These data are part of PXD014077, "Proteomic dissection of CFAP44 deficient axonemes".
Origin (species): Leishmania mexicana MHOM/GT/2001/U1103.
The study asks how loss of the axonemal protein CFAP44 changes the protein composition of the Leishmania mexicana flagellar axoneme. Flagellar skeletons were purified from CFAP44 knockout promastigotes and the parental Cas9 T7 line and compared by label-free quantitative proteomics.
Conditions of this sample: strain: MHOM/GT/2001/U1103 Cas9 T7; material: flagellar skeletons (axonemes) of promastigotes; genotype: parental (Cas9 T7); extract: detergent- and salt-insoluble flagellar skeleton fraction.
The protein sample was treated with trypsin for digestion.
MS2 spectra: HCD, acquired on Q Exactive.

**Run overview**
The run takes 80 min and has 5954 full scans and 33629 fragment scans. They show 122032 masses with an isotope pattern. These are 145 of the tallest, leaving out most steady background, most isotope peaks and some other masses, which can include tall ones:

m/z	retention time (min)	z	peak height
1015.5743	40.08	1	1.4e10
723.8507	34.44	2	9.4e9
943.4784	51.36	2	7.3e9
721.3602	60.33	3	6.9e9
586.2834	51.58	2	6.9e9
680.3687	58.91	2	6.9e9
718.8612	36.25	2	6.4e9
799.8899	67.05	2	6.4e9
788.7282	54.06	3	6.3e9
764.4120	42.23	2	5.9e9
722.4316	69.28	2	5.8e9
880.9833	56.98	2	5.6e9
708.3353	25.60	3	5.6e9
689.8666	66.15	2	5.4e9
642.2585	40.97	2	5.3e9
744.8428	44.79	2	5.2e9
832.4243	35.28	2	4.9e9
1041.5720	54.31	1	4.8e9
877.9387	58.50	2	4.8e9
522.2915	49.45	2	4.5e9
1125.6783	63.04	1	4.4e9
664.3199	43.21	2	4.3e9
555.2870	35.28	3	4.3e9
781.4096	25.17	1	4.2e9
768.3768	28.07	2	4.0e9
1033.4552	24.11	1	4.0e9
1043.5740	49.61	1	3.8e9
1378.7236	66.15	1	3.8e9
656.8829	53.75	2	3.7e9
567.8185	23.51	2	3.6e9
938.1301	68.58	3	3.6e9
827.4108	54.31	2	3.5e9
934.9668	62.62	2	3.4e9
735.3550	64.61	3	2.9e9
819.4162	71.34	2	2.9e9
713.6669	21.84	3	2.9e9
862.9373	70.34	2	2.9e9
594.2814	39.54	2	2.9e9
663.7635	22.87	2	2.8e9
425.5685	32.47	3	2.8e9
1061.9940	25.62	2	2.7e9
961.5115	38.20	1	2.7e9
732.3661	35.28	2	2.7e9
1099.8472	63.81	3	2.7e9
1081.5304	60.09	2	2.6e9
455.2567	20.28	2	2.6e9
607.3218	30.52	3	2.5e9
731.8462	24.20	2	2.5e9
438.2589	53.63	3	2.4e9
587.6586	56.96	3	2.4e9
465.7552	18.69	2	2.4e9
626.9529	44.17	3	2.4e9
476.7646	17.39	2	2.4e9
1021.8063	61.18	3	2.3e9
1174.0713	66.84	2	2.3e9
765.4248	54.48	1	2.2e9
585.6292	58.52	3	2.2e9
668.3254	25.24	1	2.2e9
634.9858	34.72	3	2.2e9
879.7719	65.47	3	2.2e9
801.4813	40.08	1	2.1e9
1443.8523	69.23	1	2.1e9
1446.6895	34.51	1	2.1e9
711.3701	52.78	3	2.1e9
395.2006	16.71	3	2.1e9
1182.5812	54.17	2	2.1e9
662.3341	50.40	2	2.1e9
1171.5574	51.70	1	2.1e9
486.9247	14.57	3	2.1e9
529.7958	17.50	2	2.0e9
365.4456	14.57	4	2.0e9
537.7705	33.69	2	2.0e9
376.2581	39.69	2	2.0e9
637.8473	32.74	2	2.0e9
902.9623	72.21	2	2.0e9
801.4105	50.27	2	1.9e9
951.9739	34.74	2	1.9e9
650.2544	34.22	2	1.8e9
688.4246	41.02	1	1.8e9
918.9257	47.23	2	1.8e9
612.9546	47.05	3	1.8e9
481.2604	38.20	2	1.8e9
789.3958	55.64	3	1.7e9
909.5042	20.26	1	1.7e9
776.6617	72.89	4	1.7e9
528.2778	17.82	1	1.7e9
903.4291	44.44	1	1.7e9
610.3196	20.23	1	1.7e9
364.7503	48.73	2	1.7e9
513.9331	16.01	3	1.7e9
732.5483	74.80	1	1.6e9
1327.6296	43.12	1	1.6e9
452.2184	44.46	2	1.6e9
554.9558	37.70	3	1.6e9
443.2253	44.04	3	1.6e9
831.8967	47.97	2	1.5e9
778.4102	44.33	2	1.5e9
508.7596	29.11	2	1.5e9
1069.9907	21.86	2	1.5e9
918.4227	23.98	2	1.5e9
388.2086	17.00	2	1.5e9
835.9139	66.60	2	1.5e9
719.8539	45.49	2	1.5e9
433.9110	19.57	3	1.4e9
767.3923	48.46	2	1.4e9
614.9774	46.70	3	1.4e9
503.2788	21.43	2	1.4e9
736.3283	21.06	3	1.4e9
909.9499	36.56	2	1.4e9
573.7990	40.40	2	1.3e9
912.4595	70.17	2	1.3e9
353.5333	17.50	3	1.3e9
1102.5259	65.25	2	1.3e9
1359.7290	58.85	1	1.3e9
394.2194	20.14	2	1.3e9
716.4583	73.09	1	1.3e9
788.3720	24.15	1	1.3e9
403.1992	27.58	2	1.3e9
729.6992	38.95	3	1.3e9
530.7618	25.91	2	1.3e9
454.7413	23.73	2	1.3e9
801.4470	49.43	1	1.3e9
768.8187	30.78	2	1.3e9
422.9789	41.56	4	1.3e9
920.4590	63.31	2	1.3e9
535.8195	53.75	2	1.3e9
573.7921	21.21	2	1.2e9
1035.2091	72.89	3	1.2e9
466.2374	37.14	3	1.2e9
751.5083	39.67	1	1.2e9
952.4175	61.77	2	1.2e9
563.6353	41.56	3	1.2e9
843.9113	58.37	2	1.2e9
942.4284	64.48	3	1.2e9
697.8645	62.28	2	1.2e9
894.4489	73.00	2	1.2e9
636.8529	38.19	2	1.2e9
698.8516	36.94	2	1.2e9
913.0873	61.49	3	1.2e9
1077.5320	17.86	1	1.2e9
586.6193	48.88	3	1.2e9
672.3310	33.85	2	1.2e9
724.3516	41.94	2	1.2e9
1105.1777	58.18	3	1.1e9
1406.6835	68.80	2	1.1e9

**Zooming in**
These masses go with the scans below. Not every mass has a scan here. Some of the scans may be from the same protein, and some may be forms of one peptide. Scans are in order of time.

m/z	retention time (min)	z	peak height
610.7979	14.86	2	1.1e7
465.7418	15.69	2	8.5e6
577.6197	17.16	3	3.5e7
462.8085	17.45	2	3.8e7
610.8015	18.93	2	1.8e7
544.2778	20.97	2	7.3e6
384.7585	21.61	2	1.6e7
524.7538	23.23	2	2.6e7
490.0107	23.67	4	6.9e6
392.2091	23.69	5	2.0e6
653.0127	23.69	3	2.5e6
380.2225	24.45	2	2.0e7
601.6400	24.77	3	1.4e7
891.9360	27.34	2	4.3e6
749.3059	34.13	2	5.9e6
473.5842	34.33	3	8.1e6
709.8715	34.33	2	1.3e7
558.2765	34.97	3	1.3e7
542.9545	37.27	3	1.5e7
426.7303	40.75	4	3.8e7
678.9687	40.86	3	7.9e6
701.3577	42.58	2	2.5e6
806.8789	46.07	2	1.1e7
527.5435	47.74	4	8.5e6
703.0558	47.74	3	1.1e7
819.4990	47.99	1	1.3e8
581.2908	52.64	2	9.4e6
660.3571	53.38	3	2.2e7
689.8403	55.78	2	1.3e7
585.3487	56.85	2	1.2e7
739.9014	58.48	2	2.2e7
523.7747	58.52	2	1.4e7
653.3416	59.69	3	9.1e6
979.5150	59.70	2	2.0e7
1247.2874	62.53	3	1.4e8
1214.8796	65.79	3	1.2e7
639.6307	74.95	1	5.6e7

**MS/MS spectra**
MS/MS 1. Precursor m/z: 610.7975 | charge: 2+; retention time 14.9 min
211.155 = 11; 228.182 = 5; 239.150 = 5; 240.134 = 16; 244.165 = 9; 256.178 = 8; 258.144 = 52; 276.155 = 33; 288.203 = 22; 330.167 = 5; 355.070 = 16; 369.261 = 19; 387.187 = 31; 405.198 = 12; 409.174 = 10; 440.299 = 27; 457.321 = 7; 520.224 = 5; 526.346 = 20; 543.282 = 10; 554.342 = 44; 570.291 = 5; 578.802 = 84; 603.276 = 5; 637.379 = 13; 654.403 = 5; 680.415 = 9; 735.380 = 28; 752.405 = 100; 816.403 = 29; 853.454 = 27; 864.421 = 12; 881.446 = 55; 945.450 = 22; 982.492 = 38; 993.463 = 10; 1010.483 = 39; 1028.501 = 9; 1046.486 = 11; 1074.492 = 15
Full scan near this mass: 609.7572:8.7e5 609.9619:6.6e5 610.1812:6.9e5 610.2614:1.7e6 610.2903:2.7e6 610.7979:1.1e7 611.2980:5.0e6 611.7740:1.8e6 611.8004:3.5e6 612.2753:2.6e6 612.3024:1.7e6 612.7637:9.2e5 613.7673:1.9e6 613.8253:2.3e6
Ranking: {"RVLANM[+15.9949]DEEK": "90%"}
Assigned peaks: 228.182 a2, 239.150 b2-NH3, 256.178 b2, 258.144 y2-H2O, 276.155 y2, 369.261 b3, 387.187 y3-H2O, 405.198 y3, 440.299 b4, 520.224 y4, 526.346 a5, 554.342 b5, 578.802 precursor-CH4SO++, 637.379 b6-CH4SO, 752.405 b7-CH4SO, 816.403 b7, 881.446 b8-CH4SO, 945.450 b8, 1046.486 y9-H2O, 1074.492 b9

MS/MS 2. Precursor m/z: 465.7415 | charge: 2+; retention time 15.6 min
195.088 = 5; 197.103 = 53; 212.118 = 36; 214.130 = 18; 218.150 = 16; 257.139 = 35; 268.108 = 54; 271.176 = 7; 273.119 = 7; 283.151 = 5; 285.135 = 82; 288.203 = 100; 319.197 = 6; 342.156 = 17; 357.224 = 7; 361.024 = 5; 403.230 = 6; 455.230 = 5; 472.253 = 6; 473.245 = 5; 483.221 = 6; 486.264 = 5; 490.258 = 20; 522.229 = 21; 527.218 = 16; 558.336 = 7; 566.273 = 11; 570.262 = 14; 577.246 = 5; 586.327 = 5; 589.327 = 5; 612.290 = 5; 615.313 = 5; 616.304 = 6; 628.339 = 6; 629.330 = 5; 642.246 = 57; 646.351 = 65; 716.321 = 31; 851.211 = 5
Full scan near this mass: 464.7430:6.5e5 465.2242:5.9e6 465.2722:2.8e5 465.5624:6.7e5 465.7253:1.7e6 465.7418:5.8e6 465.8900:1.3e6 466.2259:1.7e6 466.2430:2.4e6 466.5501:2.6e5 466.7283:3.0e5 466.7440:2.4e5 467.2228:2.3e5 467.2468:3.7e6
Ranking: {"FHGVGNTAK": "99%"}
Assigned peaks: 218.150 y2, 257.139 a2, 273.119 internal GNT, 285.135 b2, 319.197 y3, 342.156 b3, 472.253 y5-H2O, 490.258 y5, 589.327 y6, 612.290 b6, 628.339 y7-H2O, 629.330 y7-NH3, 646.351 y7

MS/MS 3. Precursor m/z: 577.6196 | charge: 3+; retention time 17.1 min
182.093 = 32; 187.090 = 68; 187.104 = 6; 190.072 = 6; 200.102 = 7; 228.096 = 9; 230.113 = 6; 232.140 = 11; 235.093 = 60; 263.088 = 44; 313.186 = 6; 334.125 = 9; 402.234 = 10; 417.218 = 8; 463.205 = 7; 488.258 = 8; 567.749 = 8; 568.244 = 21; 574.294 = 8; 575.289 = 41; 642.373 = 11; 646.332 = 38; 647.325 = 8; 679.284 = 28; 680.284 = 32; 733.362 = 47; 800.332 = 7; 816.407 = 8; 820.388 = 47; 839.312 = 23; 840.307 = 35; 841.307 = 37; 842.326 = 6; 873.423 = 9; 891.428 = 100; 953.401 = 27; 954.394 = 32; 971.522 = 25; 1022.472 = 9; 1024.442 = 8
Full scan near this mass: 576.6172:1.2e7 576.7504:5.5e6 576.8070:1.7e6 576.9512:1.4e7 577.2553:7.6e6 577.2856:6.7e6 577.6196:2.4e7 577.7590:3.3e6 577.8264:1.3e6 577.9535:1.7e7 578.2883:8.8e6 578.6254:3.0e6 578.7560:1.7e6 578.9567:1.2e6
Ranking: no reliable match
Seems to contain ions of: MMASSASAANRG (2+, m/z 577.26): 232.140 y2, 263.088 b2, 334.125 b3, 417.218 y4, 488.258 y5, 575.289 y6, 733.362 y8, 820.388 y9, 891.428 y10, 1022.472 y11

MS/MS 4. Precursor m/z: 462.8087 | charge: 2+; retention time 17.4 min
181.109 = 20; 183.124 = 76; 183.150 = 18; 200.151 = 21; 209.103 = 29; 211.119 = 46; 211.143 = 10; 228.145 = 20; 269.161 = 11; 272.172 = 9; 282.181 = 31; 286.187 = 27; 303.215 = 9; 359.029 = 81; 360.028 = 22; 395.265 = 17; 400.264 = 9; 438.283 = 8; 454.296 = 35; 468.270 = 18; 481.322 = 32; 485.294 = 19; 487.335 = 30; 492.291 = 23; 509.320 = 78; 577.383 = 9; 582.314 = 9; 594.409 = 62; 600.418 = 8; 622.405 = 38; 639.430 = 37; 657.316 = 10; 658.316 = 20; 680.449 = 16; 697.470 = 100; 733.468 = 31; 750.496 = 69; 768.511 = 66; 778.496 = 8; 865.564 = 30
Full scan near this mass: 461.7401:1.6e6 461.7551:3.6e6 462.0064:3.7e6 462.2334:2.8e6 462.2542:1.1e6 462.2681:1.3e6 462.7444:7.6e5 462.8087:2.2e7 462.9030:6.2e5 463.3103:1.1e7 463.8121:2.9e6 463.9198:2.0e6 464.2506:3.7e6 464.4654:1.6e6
Ranking: {"RAPLAIKR": "99%"}
Assigned peaks: 183.150 internal PL-CO, 200.151 a2, 211.119 b2-NH3, 211.143 internal PL, 228.145 b2, 282.181 internal APL, 286.187 y2-NH3, 303.215 y2, 395.265 internal PLAI, 438.283 b4, 454.296 precursor-NH3++, 481.322 a5, 487.335 y4, 492.291 b5-NH3, 509.320 b5, 594.409 a6, 600.418 y5, 622.405 b6, 680.449 y6-NH3, 697.470 y6, 733.468 b7-NH3, 750.496 b7, 768.511 y7

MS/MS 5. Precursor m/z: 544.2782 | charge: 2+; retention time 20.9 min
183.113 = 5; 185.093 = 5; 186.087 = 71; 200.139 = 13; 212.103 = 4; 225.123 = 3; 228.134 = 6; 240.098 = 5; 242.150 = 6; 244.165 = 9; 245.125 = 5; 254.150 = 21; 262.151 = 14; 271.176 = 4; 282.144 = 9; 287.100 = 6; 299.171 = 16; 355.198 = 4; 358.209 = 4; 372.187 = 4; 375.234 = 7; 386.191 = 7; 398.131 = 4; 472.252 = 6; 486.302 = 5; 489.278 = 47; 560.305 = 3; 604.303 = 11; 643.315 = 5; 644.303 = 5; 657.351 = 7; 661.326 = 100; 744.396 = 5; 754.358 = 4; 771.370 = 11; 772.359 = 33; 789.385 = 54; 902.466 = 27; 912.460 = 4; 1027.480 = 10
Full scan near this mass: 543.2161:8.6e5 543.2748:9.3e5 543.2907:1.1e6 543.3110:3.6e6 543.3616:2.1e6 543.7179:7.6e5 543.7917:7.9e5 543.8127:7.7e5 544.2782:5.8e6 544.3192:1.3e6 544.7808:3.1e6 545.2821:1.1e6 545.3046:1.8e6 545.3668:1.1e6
Ranking: {"ANLQGDNLSR": "99%"}
Assigned peaks: 186.087 b2, 200.139 internal NL-CO, 228.134 internal NL, 242.150 internal LQ, 245.125 y2-NH3, 262.151 y2, 271.176 a3, 282.144 b3-NH3, 287.100 internal GDN, 299.171 b3, 358.209 y3-NH3, 375.234 y3, 386.191 y7-H2O++, 472.252 y4-NH3, 489.278 y4, 604.303 y5, 643.315 y6-H2O, 644.303 y6-NH3, 661.326 y6, 771.370 y7-H2O, 772.359 y7-NH3, 789.385 y7, 902.466 y8

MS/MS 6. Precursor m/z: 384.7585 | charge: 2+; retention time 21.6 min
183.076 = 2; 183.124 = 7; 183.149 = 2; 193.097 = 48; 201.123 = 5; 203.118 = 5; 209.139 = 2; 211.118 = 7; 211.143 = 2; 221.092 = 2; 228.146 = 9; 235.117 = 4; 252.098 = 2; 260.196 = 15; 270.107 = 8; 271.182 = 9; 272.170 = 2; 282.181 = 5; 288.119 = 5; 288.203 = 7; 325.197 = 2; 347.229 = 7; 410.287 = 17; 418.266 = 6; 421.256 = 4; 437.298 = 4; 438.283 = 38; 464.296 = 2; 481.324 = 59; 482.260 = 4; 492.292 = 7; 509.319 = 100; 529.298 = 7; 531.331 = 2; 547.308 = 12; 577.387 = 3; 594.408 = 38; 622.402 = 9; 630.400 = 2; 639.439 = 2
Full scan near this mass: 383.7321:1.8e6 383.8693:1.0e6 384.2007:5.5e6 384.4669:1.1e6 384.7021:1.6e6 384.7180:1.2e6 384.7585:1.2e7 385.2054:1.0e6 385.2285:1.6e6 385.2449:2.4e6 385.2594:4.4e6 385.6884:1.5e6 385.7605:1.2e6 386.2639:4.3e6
Compared with scan 4, the neutral mass is about 156.10 Da lighter. Recurring here: scan 4's b2, b4, b5 and b6.
Ranking: {"RAPLAIK": "99%"}
Assigned peaks: 183.149 internal PL-CO, 211.118 b2-NH3, 211.143 internal PL, 228.146 b2, 260.196 y2, 282.181 internal APL, 325.197 b3, 410.287 a4, 421.256 b4-NH3, 438.283 b4, 481.324 a5, 492.292 b5-NH3, 509.319 b5, 594.408 a6, 622.402 b6

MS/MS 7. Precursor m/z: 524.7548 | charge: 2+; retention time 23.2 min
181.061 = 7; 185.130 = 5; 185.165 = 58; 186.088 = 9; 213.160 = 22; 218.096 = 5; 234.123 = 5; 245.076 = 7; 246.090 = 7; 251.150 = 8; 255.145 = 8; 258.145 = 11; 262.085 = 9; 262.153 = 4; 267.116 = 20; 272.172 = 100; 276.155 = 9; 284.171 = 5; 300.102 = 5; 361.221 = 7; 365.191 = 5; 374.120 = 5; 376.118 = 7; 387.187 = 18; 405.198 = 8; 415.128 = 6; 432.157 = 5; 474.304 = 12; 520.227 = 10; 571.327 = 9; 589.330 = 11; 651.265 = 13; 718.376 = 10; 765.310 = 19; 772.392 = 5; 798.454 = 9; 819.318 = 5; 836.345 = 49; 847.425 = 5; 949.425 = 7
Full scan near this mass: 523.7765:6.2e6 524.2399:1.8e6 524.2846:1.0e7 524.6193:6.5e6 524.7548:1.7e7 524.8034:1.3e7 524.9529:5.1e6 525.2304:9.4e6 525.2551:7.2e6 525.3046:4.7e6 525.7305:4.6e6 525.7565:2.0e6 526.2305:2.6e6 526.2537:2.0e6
Relative to scan 1, this peptide measures about 172.09 Da lighter. Shared peaks include scan 1's y2, y3 and y4.
Ranking: {"VLANMDEEK": "99%"}
Assigned peaks: 185.130 internal LA, 185.165 a2, 186.088 internal AN, 213.160 b2, 218.096 internal NM-CO, 245.076 internal DE, 246.090 internal NM, 258.145 y2-H2O, 276.155 y2, 374.120 internal DEE, 376.118 internal MDE, 387.187 y3-H2O, 405.198 y3, 432.157 internal ANMD, 520.227 y4, 651.265 y5, 765.310 y6, 819.318 y7-NH3, 836.345 y7, 949.425 y8

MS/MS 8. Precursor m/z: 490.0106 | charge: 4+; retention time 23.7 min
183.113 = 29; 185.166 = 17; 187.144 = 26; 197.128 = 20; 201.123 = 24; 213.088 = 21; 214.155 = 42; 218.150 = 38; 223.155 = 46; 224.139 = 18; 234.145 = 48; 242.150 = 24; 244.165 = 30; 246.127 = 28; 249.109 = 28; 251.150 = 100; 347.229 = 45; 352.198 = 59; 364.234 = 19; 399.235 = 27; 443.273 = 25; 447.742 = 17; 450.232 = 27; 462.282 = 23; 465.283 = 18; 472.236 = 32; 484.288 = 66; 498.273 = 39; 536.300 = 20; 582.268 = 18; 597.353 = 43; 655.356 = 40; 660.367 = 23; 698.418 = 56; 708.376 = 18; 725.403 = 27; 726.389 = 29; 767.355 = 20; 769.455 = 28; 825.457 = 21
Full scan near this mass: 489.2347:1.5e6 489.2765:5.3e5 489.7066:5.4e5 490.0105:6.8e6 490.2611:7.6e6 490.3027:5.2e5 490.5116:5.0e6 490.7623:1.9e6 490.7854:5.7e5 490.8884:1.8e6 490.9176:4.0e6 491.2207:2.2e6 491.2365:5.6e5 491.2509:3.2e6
Ranking: {"TGRKPDAVSM[+15.9949]EATIHLSK": "99%"}
Assigned peaks: 234.145 y2, 347.229 y3, 352.198 internal TIH, 364.234 internal IHL, 443.273 b4, 447.742 b9-H2O++, 465.283 internal TIHL, 484.288 y4, 655.356 b6, 698.418 y6, 708.376 b7-H2O, 726.389 b7, 769.455 y7, 825.457 b8

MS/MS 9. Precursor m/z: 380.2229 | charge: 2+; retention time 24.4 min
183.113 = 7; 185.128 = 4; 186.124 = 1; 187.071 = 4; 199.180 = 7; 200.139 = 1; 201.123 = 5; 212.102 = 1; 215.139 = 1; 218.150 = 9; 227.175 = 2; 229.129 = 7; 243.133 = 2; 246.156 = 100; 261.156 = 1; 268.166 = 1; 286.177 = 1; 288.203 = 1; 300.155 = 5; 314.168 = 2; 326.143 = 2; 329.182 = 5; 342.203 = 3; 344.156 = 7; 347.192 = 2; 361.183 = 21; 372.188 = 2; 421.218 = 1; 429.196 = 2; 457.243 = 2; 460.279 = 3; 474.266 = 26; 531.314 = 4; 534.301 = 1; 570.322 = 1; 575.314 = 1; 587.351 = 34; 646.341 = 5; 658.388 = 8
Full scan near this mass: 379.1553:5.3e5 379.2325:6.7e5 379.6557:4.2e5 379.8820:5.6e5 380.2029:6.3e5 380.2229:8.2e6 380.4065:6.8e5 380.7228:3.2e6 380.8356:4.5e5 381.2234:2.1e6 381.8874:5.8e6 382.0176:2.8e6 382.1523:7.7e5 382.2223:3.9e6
Ranking: {"TAIIDAR": "99%"}
Assigned peaks: 185.128 internal AI, 187.071 internal DA, 199.180 internal II-CO, 227.175 internal II, 229.129 y2-NH3, 246.156 y2, 268.166 b3-H2O, 286.177 b3, 300.155 internal IDA, 342.203 internal IID, 344.156 y3-NH3, 361.183 y3, 457.243 y4-NH3, 474.266 y4, 570.322 y5-NH3, 587.351 y5, 658.388 y6

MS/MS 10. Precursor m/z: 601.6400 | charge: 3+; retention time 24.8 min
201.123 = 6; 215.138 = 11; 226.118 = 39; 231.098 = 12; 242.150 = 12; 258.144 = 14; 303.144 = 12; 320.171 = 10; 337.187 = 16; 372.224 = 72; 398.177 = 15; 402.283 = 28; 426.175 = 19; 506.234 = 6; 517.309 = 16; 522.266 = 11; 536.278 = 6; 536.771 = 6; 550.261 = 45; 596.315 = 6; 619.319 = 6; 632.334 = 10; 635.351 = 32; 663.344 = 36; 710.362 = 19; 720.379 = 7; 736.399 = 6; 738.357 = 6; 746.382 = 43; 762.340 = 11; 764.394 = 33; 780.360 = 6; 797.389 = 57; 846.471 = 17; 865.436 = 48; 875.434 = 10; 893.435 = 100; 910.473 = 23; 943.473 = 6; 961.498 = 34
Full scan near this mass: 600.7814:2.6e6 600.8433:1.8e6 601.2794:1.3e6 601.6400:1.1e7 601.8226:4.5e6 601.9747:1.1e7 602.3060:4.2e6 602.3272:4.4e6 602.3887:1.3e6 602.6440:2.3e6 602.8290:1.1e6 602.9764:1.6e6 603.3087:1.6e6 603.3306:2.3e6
Ranking: {"YRETITELSNSHPQK": "99%"}
Assigned peaks: 201.123 internal LS, 215.138 internal TI, 226.118 internal PQ, 231.098 internal ET, 258.144 y2-NH3, 303.144 b2-NH3, 320.171 b2, 372.224 y3, 426.175 internal SNSH, 522.266 a4, 550.261 b4, 596.315 y5, 635.351 a5, 663.344 b5, 710.362 y6, 736.399 a6, 746.382 b6-H2O, 764.394 b6, 780.360 y7-NH3, 797.389 y7, 865.436 a7, 893.435 b7, 910.473 y8
Another precursor seems to contribute: LQDTLDDVRK (2+, m/z 601.82): 242.150 b2, 402.283 y3, 517.309 y4, 632.334 y5, 846.471 y7, 961.498 y8

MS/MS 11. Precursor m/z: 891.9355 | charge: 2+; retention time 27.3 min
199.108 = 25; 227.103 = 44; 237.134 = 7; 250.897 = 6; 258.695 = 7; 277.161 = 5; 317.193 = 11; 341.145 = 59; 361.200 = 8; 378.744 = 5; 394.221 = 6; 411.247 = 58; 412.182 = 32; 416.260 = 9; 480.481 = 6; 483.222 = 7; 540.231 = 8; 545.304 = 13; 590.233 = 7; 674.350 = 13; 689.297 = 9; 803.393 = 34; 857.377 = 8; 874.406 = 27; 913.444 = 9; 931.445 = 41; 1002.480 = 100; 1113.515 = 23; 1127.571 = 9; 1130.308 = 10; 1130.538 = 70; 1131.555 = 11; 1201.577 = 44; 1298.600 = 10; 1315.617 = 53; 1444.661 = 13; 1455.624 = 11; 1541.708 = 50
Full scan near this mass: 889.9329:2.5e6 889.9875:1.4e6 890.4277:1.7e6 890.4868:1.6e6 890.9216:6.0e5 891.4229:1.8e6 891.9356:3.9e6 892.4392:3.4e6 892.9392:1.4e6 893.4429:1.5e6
Ranking: {"VAAPENAQAQEEEVAAR": "99%"}
Assigned peaks: 199.108 internal PE-CO, 227.103 internal PE, 317.193 y3, 341.145 internal PEN, 412.182 internal APEN, 416.260 y4, 545.304 y5, 674.350 y6, 803.393 y7, 913.444 y8-H2O, 931.445 y8, 1002.480 y9, 1113.515 y10-NH3, 1130.538 y10, 1201.577 y11, 1298.600 y12-NH3, 1315.617 y12, 1444.661 y13, 1541.708 y14

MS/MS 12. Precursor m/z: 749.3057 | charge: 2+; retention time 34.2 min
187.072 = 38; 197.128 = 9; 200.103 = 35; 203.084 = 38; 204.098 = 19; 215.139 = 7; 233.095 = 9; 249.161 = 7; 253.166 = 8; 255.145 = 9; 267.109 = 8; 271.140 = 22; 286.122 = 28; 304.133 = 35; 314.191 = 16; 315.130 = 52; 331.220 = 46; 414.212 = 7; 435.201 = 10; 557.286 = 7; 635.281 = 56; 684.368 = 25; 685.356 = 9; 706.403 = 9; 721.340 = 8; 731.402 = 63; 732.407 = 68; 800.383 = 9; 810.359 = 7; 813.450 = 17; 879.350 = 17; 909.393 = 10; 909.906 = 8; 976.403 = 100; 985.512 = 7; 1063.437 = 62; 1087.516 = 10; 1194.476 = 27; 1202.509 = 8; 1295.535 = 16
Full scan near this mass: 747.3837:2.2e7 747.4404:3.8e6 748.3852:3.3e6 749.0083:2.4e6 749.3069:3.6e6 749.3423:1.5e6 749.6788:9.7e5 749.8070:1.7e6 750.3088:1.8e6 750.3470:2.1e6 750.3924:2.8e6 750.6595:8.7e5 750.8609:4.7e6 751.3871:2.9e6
Ranking: {"MATMSPEDAEMER": "99%"}
Assigned peaks: 187.072 internal DA, 203.084 b2, 233.095 internal TM, 286.122 b3-H2O, 304.133 b3, 435.201 y3, 635.281 y5, 879.350 y7, 976.403 y8, 1063.437 y9, 1194.476 y10, 1295.535 y11

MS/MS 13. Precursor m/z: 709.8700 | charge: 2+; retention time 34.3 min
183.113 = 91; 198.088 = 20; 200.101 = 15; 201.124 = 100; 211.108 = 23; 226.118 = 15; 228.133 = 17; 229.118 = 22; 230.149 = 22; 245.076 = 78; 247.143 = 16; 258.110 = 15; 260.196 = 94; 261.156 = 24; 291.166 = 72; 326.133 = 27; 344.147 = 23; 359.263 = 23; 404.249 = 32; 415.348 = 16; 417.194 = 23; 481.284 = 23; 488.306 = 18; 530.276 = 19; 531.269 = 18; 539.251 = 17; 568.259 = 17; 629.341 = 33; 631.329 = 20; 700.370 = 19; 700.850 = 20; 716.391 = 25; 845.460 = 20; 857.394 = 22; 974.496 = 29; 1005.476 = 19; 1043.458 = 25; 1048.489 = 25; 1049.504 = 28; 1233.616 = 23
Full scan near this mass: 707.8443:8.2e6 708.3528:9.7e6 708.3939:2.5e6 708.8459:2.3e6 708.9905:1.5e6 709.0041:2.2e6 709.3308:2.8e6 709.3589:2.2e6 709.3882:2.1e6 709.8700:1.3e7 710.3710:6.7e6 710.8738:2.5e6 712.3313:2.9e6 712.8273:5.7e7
Ranking: {"QSTKEEIDEVIK": "90%"}
Assigned peaks: 198.088 b2-H2O, 260.196 y2, 359.263 y3, 488.306 y4, 845.460 y7, 974.496 y8, 1043.458 b9-NH3
Another precursor seems to contribute: MREIVSC[+57.0215]QAGQC[+57.0215]GNQIGSK (3+, m/z 708.33): 291.166 y3, 404.249 y4, 530.276 b4, 629.341 b5

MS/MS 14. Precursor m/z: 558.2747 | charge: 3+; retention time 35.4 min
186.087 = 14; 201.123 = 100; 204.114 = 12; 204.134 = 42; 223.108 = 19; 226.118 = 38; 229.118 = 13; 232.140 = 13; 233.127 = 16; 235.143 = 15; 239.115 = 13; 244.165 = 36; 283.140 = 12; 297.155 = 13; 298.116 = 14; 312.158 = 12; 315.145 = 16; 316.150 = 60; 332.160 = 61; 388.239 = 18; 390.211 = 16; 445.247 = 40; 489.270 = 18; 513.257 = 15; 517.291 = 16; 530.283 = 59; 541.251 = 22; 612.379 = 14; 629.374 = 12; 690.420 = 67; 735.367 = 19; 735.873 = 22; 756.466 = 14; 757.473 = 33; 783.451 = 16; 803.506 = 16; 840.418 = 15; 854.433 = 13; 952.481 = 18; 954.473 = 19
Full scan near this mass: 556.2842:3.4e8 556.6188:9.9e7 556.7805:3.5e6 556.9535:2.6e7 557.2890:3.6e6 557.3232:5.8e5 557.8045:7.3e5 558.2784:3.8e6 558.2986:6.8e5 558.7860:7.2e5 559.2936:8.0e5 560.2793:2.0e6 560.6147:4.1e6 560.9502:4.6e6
Ranking: none found

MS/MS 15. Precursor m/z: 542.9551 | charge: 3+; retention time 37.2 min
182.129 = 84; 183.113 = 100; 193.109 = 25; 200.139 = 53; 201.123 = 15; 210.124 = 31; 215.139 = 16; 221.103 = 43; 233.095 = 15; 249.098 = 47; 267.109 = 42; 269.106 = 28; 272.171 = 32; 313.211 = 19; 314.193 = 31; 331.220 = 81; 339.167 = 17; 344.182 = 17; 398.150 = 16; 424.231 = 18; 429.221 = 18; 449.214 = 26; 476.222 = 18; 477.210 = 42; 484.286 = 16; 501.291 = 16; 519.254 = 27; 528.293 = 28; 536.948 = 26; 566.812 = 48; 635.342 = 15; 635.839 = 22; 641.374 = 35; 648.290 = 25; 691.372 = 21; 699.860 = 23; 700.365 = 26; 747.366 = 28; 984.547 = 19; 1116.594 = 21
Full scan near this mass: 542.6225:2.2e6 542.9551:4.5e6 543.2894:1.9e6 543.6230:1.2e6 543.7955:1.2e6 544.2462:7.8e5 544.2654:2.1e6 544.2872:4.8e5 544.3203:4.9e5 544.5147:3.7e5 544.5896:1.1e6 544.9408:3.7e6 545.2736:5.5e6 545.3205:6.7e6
Ranking: {"QVEHMTELLVDRR selected as M+1": "90%"}
Assigned peaks: 200.139 a2, 210.124 b2-H2O, 233.095 internal MT, 249.098 internal EH-H2O, 267.109 internal EH, 269.106 internal HM, 313.211 y2-H2O, 314.193 y2-NH3, 331.220 y2, 339.167 b3-H2O, 344.182 internal TEL, 398.150 internal EHM, 429.221 y3-NH3, 476.222 b4-H2O, 477.210 b4-NH3, 484.286 internal LVDR, 501.291 y8++, 528.293 y4-NH3, 536.948 precursor-NH3+++, 566.812 y9++, 635.342 y10++, 635.839 y10++ isotope, 641.374 y5-NH3, 699.860 y11++, 700.365 y11++ isotope, 984.547 y8-NH3

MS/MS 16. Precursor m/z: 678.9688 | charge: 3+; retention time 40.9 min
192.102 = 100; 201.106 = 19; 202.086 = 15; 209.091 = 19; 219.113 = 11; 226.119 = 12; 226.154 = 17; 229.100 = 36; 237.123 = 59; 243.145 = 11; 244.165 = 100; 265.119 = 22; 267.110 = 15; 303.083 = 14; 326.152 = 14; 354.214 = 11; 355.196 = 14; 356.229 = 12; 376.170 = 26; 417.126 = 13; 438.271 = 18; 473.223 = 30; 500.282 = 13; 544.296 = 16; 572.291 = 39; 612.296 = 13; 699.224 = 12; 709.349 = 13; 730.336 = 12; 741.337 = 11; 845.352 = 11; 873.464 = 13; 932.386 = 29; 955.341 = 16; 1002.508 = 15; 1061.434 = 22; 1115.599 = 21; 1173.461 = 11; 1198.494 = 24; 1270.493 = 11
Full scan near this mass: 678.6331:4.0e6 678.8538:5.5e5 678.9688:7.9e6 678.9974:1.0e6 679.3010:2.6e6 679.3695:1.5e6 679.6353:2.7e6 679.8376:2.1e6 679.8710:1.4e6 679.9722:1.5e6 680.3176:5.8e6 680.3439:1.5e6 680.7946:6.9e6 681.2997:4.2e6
Ranking: {"YTPPMFVHESDDDQQPK selected as M+1": "99%"}
Assigned peaks: 226.154 y2-H2O, 237.123 a2, 244.165 y2, 265.119 b2, 326.152 internal PPM, 354.214 y3-H2O, 355.196 y3-NH3, 376.170 internal PMF, 473.223 internal PPMF, 500.282 y4, 572.291 internal PPMFV, 612.296 internal PMFVH, 709.349 internal PPMFVH, 730.336 y6, 741.337 internal PMFVHE, 845.352 y7, 932.386 y8, 1061.434 y9, 1198.494 y10

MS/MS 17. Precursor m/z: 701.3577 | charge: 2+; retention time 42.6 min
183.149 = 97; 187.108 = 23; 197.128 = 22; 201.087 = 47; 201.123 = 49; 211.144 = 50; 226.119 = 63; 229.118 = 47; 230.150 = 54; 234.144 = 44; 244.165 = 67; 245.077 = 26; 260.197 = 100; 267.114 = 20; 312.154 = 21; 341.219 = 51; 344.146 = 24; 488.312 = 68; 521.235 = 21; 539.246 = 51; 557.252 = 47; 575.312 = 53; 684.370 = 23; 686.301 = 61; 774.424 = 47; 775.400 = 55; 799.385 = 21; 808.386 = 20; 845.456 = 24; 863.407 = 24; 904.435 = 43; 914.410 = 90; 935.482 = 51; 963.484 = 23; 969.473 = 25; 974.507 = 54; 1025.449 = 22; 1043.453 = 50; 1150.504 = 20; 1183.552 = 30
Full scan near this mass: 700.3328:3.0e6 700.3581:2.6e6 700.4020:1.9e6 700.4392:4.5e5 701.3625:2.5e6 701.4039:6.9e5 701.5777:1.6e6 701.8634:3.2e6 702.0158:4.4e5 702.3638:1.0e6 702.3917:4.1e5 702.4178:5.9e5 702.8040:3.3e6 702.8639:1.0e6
Relative to scan 13, the neutral mass is about 17.02 Da lighter. Recurring here: scan 13's y2, y4, y7 and y8.
Ranking: {"[-17.0265]-QSTKEEIDEVIK": "99%"}
Assigned peaks: 260.197 y2, 344.146 internal DEV, 488.312 y4, 539.246 b5-H2O, 557.252 b5, 686.301 b6, 799.385 b7, 845.456 y7, 914.410 b8, 974.507 y8, 1025.449 b9-H2O, 1043.453 b9

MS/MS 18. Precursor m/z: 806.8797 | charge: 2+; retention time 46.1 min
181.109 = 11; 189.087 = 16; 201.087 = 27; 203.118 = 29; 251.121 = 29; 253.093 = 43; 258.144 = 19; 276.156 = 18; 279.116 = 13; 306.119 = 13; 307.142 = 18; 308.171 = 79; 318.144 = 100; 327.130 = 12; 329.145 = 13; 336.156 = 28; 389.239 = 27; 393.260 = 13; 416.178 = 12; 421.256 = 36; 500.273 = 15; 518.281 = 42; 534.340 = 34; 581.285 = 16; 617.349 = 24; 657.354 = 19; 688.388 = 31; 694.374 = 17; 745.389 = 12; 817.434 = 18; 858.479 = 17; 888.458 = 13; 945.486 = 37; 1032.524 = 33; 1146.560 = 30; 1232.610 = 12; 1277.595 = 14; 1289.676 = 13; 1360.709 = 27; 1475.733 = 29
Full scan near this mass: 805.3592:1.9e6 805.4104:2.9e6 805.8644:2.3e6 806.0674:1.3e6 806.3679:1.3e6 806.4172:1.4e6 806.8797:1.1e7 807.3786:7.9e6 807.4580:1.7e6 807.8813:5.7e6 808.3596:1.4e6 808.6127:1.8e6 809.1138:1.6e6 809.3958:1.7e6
Ranking: {"STFMNSGAEAVELEK": "99%"}
Assigned peaks: 189.087 b2, 201.087 internal AE, 251.121 internal FM-CO, 258.144 y2-H2O, 276.156 y2, 279.116 internal FM, 318.144 b3-H2O, 329.145 internal GAEA, 336.156 b3, 389.239 y3, 500.273 y4-H2O, 518.281 y4, 617.349 y5, 688.388 y6, 817.434 y7, 888.458 y8, 945.486 y9, 1032.524 y10, 1146.560 y11, 1277.595 y12

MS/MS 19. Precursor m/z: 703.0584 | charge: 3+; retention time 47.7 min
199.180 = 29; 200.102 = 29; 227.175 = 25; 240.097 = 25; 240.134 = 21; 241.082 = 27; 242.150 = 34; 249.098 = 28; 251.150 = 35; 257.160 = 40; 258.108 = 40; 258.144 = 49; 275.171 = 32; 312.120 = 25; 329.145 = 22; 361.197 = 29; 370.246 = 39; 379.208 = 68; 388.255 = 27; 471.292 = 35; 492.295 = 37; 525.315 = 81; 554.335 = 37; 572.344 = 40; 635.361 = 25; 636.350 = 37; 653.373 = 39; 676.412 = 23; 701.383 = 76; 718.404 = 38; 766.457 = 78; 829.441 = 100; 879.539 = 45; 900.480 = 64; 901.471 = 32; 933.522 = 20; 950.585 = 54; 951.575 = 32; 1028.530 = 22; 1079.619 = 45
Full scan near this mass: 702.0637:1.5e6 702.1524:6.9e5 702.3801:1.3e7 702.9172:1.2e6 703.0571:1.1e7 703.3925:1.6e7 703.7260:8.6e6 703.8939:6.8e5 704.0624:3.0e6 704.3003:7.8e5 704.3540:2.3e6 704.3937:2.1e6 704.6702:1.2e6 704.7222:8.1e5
Ranking: {"KGALTTEQAQEALLQHLQK": "99%"}
Assigned peaks: 199.180 internal LL-CO, 200.102 internal QA, 227.175 internal LL, 240.097 internal EQ-H2O, 240.134 b3-NH3, 242.150 internal LQ, 251.150 internal HL, 257.160 b3, 258.108 internal EQ, 258.144 y2-NH3, 275.171 y2, 329.145 internal EQA, 370.246 b4, 379.208 internal LQH, 388.255 y3, 471.292 b5, 492.295 internal LLQH, 525.315 y4, 554.335 b6-H2O, 572.344 b6, 636.350 y5-NH3, 653.373 y5, 701.383 b7, 766.457 y6, 829.441 b8, 879.539 y7, 900.480 b9, 950.585 y8, 1028.530 b10, 1079.619 y9

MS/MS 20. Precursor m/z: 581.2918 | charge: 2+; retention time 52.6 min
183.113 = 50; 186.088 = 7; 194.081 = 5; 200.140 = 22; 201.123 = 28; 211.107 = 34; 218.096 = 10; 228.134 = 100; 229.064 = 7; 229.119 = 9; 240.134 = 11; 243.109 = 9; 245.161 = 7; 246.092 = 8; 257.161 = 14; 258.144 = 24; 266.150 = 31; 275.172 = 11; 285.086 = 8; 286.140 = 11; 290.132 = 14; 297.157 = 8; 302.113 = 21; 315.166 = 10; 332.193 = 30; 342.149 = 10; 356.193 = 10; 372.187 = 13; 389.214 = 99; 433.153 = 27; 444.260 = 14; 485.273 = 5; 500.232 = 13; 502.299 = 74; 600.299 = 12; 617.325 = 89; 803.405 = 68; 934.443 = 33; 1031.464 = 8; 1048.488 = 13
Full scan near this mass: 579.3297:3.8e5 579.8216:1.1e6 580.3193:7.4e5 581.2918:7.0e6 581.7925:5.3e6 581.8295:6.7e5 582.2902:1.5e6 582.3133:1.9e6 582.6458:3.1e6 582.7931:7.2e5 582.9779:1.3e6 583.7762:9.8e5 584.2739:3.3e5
Ranking: {"LNMWDIGGQK": "99%"}
Assigned peaks: 186.088 internal GQ, 200.140 a2, 201.123 internal DI-CO, 211.107 b2-NH3, 218.096 internal NM-CO, 228.134 b2, 229.119 internal DI, 243.109 internal GGQ, 246.092 internal NM, 257.161 y2-H2O, 258.144 y2-NH3, 275.172 y2, 286.140 internal DIG, 302.113 internal WD, 315.166 y3-NH3, 332.193 y3, 342.149 b3-NH3, 356.193 internal IGGQ, 372.187 y4-NH3, 389.214 y4, 433.153 internal MWD, 485.273 y5-NH3, 502.299 y5, 600.299 y6-NH3, 617.325 y6, 803.405 y7, 934.443 y8, 1031.464 y9-NH3, 1048.488 y9

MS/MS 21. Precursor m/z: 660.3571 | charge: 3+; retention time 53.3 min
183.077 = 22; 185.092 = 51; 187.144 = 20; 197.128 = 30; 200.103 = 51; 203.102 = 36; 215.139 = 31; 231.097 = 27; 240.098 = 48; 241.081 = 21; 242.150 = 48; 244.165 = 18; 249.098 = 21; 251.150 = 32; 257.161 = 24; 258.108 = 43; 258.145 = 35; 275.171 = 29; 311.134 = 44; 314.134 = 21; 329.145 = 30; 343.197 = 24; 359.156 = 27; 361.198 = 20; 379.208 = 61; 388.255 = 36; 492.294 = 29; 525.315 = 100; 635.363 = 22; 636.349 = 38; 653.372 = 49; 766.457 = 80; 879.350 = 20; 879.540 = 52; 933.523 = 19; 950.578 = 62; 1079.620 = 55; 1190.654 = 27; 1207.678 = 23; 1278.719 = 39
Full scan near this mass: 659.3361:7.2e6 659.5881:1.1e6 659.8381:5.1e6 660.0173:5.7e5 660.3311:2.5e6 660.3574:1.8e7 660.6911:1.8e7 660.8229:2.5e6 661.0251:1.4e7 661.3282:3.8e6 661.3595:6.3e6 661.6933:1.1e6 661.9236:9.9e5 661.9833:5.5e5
Compared with scan 19, this peptide measures about 128.10 Da lighter. Recurring here: that scan's y2, y3, y4, y5, y6, y7, y8 and y9. Moved by the same mass: scan 19's b5 to 343.197 (b4 here).
Ranking: {"GALTTEQAQEALLQHLQK": "99%"}
Assigned peaks: 185.092 internal TT-H2O, 187.144 internal LT-CO, 197.128 internal LT-H2O, 200.103 internal QA, 203.102 internal TT, 215.139 internal LT, 231.097 internal TE, 240.098 internal EQ-H2O, 242.150 b3, 251.150 internal HL, 257.161 y2-H2O, 258.108 internal EQ, 258.145 y2-NH3, 275.171 y2, 311.134 internal EQA-H2O, 329.145 internal EQA, 343.197 b4, 359.156 internal TEQ, 379.208 internal LQH, 388.255 y3, 492.294 internal LLQH, 525.315 y4, 636.349 y5-NH3, 653.372 y5, 766.457 y6, 879.540 y7, 950.578 y8, 1079.620 y9, 1190.654 y10-NH3, 1207.678 y10, 1278.719 y11

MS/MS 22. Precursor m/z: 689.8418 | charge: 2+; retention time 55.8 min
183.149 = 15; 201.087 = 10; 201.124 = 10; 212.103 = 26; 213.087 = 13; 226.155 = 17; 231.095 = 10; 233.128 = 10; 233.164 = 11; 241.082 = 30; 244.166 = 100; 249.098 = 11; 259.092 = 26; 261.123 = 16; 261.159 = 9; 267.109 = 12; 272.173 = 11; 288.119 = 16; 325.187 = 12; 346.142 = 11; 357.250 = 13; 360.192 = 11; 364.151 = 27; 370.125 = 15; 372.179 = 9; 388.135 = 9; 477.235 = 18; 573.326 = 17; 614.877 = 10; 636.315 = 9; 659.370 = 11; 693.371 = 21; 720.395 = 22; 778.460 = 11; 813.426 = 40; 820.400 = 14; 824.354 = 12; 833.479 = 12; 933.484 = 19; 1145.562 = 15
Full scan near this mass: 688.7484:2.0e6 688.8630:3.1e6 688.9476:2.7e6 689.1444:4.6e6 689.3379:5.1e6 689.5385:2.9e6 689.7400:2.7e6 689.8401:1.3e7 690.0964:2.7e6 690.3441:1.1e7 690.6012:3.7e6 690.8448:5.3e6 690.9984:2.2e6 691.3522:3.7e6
Ranking: {"SAEEELFTDIPK": "99%"}
Assigned peaks: 226.155 y2-H2O, 244.166 y2, 288.119 b3, 346.142 internal FTD-H2O, 357.250 y3, 364.151 internal FTD, 370.125 internal EEE-H2O, 372.179 internal EEL, 388.135 internal EEE, 477.235 internal LFTD, 573.326 y5, 720.395 y6, 833.479 y7

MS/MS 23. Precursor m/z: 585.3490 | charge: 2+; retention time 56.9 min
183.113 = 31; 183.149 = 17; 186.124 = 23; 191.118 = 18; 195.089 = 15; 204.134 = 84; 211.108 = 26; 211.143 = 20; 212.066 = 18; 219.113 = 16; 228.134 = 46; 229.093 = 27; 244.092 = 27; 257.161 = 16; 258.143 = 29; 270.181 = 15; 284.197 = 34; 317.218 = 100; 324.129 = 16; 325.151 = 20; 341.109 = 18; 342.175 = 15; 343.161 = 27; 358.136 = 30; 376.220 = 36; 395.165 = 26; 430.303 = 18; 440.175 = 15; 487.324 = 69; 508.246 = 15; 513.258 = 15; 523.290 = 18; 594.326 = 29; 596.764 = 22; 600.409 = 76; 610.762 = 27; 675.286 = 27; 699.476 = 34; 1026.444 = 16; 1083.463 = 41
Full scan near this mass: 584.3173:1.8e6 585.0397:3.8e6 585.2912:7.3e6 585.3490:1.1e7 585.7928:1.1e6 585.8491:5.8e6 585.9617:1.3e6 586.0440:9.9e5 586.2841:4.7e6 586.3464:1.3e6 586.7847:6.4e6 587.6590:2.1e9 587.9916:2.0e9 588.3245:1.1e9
Ranking: {"INNEVLGILGK": "99%"}
Assigned peaks: 186.124 y2-H2O, 204.134 y2, 211.108 b2-NH3, 228.134 b2, 229.093 internal NN, 244.092 internal NE, 270.181 internal VLG, 284.197 internal LGI, 317.218 y3, 325.151 b3-NH3, 342.175 b3, 343.161 internal NEV, 358.136 internal NNE, 430.303 y4, 487.324 y5, 600.409 y6, 699.476 y7

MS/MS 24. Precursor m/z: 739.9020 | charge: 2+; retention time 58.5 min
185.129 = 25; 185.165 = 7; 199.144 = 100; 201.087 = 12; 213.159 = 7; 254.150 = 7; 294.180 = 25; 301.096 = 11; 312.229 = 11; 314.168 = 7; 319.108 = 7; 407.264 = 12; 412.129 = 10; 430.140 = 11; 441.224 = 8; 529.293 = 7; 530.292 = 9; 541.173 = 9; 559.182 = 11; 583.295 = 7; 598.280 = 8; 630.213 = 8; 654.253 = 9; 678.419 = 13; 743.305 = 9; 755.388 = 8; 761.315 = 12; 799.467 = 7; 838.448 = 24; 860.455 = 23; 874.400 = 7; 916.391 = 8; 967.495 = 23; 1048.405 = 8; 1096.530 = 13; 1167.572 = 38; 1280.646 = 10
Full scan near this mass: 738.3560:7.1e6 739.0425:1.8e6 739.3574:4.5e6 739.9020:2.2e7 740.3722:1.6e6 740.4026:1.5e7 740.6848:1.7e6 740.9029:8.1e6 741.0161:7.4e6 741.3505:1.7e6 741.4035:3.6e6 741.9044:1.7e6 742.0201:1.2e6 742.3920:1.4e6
Ranking: no confident match

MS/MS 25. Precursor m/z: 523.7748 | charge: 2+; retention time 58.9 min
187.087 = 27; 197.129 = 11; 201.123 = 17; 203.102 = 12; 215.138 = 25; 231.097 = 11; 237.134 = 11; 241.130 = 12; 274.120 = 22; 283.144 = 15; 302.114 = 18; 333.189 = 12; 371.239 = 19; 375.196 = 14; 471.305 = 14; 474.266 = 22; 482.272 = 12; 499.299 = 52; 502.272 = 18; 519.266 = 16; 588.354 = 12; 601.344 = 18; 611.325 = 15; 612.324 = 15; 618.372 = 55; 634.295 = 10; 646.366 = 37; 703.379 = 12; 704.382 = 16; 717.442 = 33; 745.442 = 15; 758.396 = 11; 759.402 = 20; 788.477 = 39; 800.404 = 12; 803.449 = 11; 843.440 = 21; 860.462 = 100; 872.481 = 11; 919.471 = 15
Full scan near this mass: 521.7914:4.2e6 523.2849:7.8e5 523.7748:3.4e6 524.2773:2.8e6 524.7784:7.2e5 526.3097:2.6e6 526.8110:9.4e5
Ranking: unknown

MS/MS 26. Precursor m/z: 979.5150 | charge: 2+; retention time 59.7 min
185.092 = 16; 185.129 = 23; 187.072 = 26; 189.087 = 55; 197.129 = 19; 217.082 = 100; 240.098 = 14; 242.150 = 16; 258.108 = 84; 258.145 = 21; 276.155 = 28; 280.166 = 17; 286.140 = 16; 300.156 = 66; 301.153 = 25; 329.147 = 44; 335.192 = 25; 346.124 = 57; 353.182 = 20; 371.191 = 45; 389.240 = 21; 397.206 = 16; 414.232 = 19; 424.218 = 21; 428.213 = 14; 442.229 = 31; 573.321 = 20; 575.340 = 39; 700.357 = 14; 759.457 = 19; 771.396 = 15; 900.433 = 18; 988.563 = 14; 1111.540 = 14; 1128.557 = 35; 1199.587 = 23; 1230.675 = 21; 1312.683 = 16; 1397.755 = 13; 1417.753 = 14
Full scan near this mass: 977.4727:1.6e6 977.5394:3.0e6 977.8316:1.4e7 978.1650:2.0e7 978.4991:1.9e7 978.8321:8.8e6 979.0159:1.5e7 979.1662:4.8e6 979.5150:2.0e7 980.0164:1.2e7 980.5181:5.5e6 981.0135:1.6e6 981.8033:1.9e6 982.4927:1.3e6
Ranking: {"RLEETAAELDALLQEEK": "90%"}
Assigned peaks: 258.145 y2-H2O, 276.155 y2, 700.357 b6, 771.396 b7, 900.433 b8, 1111.540 b10-NH3, 1128.557 b10, 1199.587 b11, 1312.683 b12
Another precursor seems to contribute: LADAAVDAGNATQALSVLEK (2+, m/z 979.02): 185.129 b2, 300.156 b3, 371.191 b4, 389.240 y3, 442.229 b5, 575.340 y5, 759.457 y7, 988.563 y9

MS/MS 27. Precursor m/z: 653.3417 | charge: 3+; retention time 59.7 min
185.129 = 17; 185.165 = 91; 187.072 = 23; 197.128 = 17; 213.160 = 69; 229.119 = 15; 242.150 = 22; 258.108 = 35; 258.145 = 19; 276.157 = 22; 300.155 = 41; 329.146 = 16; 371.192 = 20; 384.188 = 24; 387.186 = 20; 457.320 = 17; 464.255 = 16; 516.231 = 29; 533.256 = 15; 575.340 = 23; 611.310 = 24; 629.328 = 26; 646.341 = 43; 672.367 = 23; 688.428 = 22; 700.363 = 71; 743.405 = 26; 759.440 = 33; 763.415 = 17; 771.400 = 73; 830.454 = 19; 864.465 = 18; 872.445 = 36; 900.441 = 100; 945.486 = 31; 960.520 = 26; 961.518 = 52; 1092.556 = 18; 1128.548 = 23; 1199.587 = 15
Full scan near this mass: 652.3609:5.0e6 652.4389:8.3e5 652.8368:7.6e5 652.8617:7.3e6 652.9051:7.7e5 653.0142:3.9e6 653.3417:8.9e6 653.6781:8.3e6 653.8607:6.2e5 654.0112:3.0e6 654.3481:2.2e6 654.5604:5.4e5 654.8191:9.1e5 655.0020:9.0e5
The same neutral mass as scan 26, in a different charge state and at about the same time. Shared peaks include scan 26's b6, b7, b8, b10, b11 and y2.
Ranking: {"RLEETAAELDALLQEEK": "99%"}
Assigned peaks: 185.129 internal AL, 187.072 internal DA, 229.119 internal LD, 242.150 internal LQ, 258.108 internal QE, 258.145 y2-H2O, 276.157 y2, 300.155 internal LDA, 371.192 internal LQE, 387.186 y3-H2O, 516.231 y4-NH3, 533.256 y4, 611.310 b5-H2O, 629.328 b5, 646.341 y5, 672.367 a6, 700.363 b6, 743.405 a7, 771.400 b7, 830.454 y7, 872.445 a8, 900.441 b8, 945.486 y8, 1128.548 b10, 1199.587 b11

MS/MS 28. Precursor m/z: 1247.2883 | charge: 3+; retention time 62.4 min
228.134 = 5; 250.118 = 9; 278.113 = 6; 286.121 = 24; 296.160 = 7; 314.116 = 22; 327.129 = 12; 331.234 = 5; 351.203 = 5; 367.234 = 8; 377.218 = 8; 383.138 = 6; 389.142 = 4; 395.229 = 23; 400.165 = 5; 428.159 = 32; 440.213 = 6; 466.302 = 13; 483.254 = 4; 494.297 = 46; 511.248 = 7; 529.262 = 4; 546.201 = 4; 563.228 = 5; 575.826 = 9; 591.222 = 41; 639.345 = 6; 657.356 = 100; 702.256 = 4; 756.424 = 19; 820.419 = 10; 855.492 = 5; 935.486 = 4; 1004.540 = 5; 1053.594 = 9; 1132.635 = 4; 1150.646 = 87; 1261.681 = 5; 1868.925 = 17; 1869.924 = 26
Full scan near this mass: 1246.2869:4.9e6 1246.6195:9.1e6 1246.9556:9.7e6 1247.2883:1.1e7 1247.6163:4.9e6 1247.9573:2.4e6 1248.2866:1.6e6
Ranking: no peptide assigned

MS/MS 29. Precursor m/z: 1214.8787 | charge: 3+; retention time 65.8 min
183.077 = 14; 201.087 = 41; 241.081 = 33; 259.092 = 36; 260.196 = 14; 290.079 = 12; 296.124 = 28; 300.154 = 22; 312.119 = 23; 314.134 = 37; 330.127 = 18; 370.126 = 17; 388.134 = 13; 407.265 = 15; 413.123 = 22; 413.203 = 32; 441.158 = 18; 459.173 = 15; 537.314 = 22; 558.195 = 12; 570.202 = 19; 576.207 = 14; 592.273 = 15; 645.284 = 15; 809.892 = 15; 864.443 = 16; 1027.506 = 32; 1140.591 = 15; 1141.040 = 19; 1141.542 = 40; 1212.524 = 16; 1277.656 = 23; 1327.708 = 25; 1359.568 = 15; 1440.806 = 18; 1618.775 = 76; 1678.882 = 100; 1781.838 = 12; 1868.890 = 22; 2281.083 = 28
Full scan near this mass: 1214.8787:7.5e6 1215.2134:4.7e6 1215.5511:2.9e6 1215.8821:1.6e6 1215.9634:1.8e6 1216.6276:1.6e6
Ranking: {"EAEEEC[+57.0215]SGAAEVVPSEVSYPEDHIYNVEDFIK selected as M+1": "90%"}
Assigned peaks: 183.077 b2-H2O, 201.087 b2, 241.081 internal EE-H2O, 259.092 internal EE, 260.196 y2, 290.079 internal EC[+57.0215], 296.124 internal PSE-H2O, 300.154 internal AEV, 312.119 b3-H2O, 314.134 internal PSE, 330.127 b3, 370.126 internal EEE-H2O, 388.134 internal EEE, 407.265 y3, 413.203 internal VPSE, 441.158 b4-H2O, 459.173 b4, 570.202 b5-H2O, 592.273 internal PEDHI, 809.892 y13++, 864.443 y7, 1027.506 y8, 1140.591 y9, 1141.040 y19++, 1141.542 y19++ isotope, 1277.656 y10, 1618.775 y13, 1781.838 y14, 1868.890 y15, 2281.083 y19

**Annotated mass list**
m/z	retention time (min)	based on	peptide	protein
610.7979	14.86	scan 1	RVLANM[+15.9949]DEEK	Putative 60S ribosomal subunit protein L31 (E9B6K7)
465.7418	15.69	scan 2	FHGVGNTAK	Putative 60S ribosomal subunit protein L31 (E9B6K7)
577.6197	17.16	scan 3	not assigned	-
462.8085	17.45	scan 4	RAPLAIKR	Putative 60S ribosomal subunit protein L31 (E9B6K7)
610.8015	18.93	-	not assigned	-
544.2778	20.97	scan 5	ANLQGDNLSR	K Homology domain-containing protein (E9B6N3)
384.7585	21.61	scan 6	RAPLAIK	Putative 60S ribosomal subunit protein L31 (E9B6K7)
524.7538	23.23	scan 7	VLANMDEEK	Putative 60S ribosomal subunit protein L31 (E9B6K7)
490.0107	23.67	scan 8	TGRKPDAVSM[+15.9949]EATIHLSK	Putative 60S ribosomal subunit protein L31 (E9B6K7)
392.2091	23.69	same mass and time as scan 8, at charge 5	TGRKPDAVSM[+15.9949]EATIHLSK	Putative 60S ribosomal subunit protein L31 (E9B6K7)
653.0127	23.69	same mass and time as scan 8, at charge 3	TGRKPDAVSM[+15.9949]EATIHLSK	Putative 60S ribosomal subunit protein L31 (E9B6K7)
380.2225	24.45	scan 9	TAIIDAR	Putative 60S ribosomal subunit protein L31 (E9B6K7)
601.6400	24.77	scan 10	YRETITELSNSHPQK	MIF4G domain-containing protein (E9ANB8)
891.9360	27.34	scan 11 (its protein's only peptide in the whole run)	VAAPENAQAQEEEVAAR	Serine/threonine-protein kinase TOR (E9AU66) (rests on one peptide)
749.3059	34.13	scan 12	MATMSPEDAEMER	MIF4G domain-containing protein (E9ANB8)
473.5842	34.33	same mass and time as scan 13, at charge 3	QSTKEEIDEVIK	MIF4G domain-containing protein (E9ANB8)
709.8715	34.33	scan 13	QSTKEEIDEVIK	MIF4G domain-containing protein (E9ANB8)
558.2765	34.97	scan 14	not assigned	-
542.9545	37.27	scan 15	QVEHMTELLVDRR selected as M+1	Uncharacterized protein (E9AQW8)
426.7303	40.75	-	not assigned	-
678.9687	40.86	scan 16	YTPPMFVHESDDDQQPK selected as M+1	MIF4G domain-containing protein (E9ANB8)
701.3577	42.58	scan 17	[-17.0265]-QSTKEEIDEVIK	MIF4G domain-containing protein (E9ANB8)
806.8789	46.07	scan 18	STFMNSGAEAVELEK	MIF4G domain-containing protein (E9ANB8)
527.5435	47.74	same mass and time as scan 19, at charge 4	KGALTTEQAQEALLQHLQK	MIF4G domain-containing protein (E9ANB8)
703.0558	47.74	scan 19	KGALTTEQAQEALLQHLQK	MIF4G domain-containing protein (E9ANB8)
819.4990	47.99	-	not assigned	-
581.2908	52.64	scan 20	LNMWDIGGQK	ADP-ribosylation factor-like protein 3 (E9ALY6)
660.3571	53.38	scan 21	GALTTEQAQEALLQHLQK	MIF4G domain-containing protein (E9ANB8)
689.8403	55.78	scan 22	SAEEELFTDIPK	MIF4G domain-containing protein (E9ANB8)
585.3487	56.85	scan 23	INNEVLGILGK	MIF4G domain-containing protein (E9ANB8)
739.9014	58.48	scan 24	not assigned	-
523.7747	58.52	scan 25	not assigned	-
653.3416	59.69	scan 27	RLEETAAELDALLQEEK	ADP-ribosylation factor-like protein 3 (E9ALY6)
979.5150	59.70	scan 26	RLEETAAELDALLQEEK	ADP-ribosylation factor-like protein 3 (E9ALY6)
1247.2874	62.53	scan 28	not assigned	-
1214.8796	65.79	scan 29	EAEEEC[+57.0215]SGAAEVVPSEVSYPEDHIYNVEDFIK selected as M+1	MIF4G domain-containing protein (E9ANB8)
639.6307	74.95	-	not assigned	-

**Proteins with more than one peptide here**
- Scans 1, 2, 4, 6, 7, 8 and 9: 7 peptides of Putative 60S ribosomal subunit protein L31 (LMXM_34_3280, E9B6K7). These scans cover residues 17-23, 40-49, 53-61, 77-94 and 104-111 of its 188 residues.
- Scans 10, 12, 13, 16, 17, 18, 19, 21, 22, 23 and 29: 10 peptides of MIF4G domain-containing protein (LMXM_10_1080, E9ANB8). These scans cover residues 80-111, 168-178, 198-209, 258-272, 274-286, 363-377, 518-548 and 620-636 of its 781 residues.
- Scans 20, 26 and 27: 2 peptides of ADP-ribosylation factor-like protein 3 (LMXM_08_29_0880, E9ALY6). These scans cover residues 62-71 and 98-114 of its 179 residues.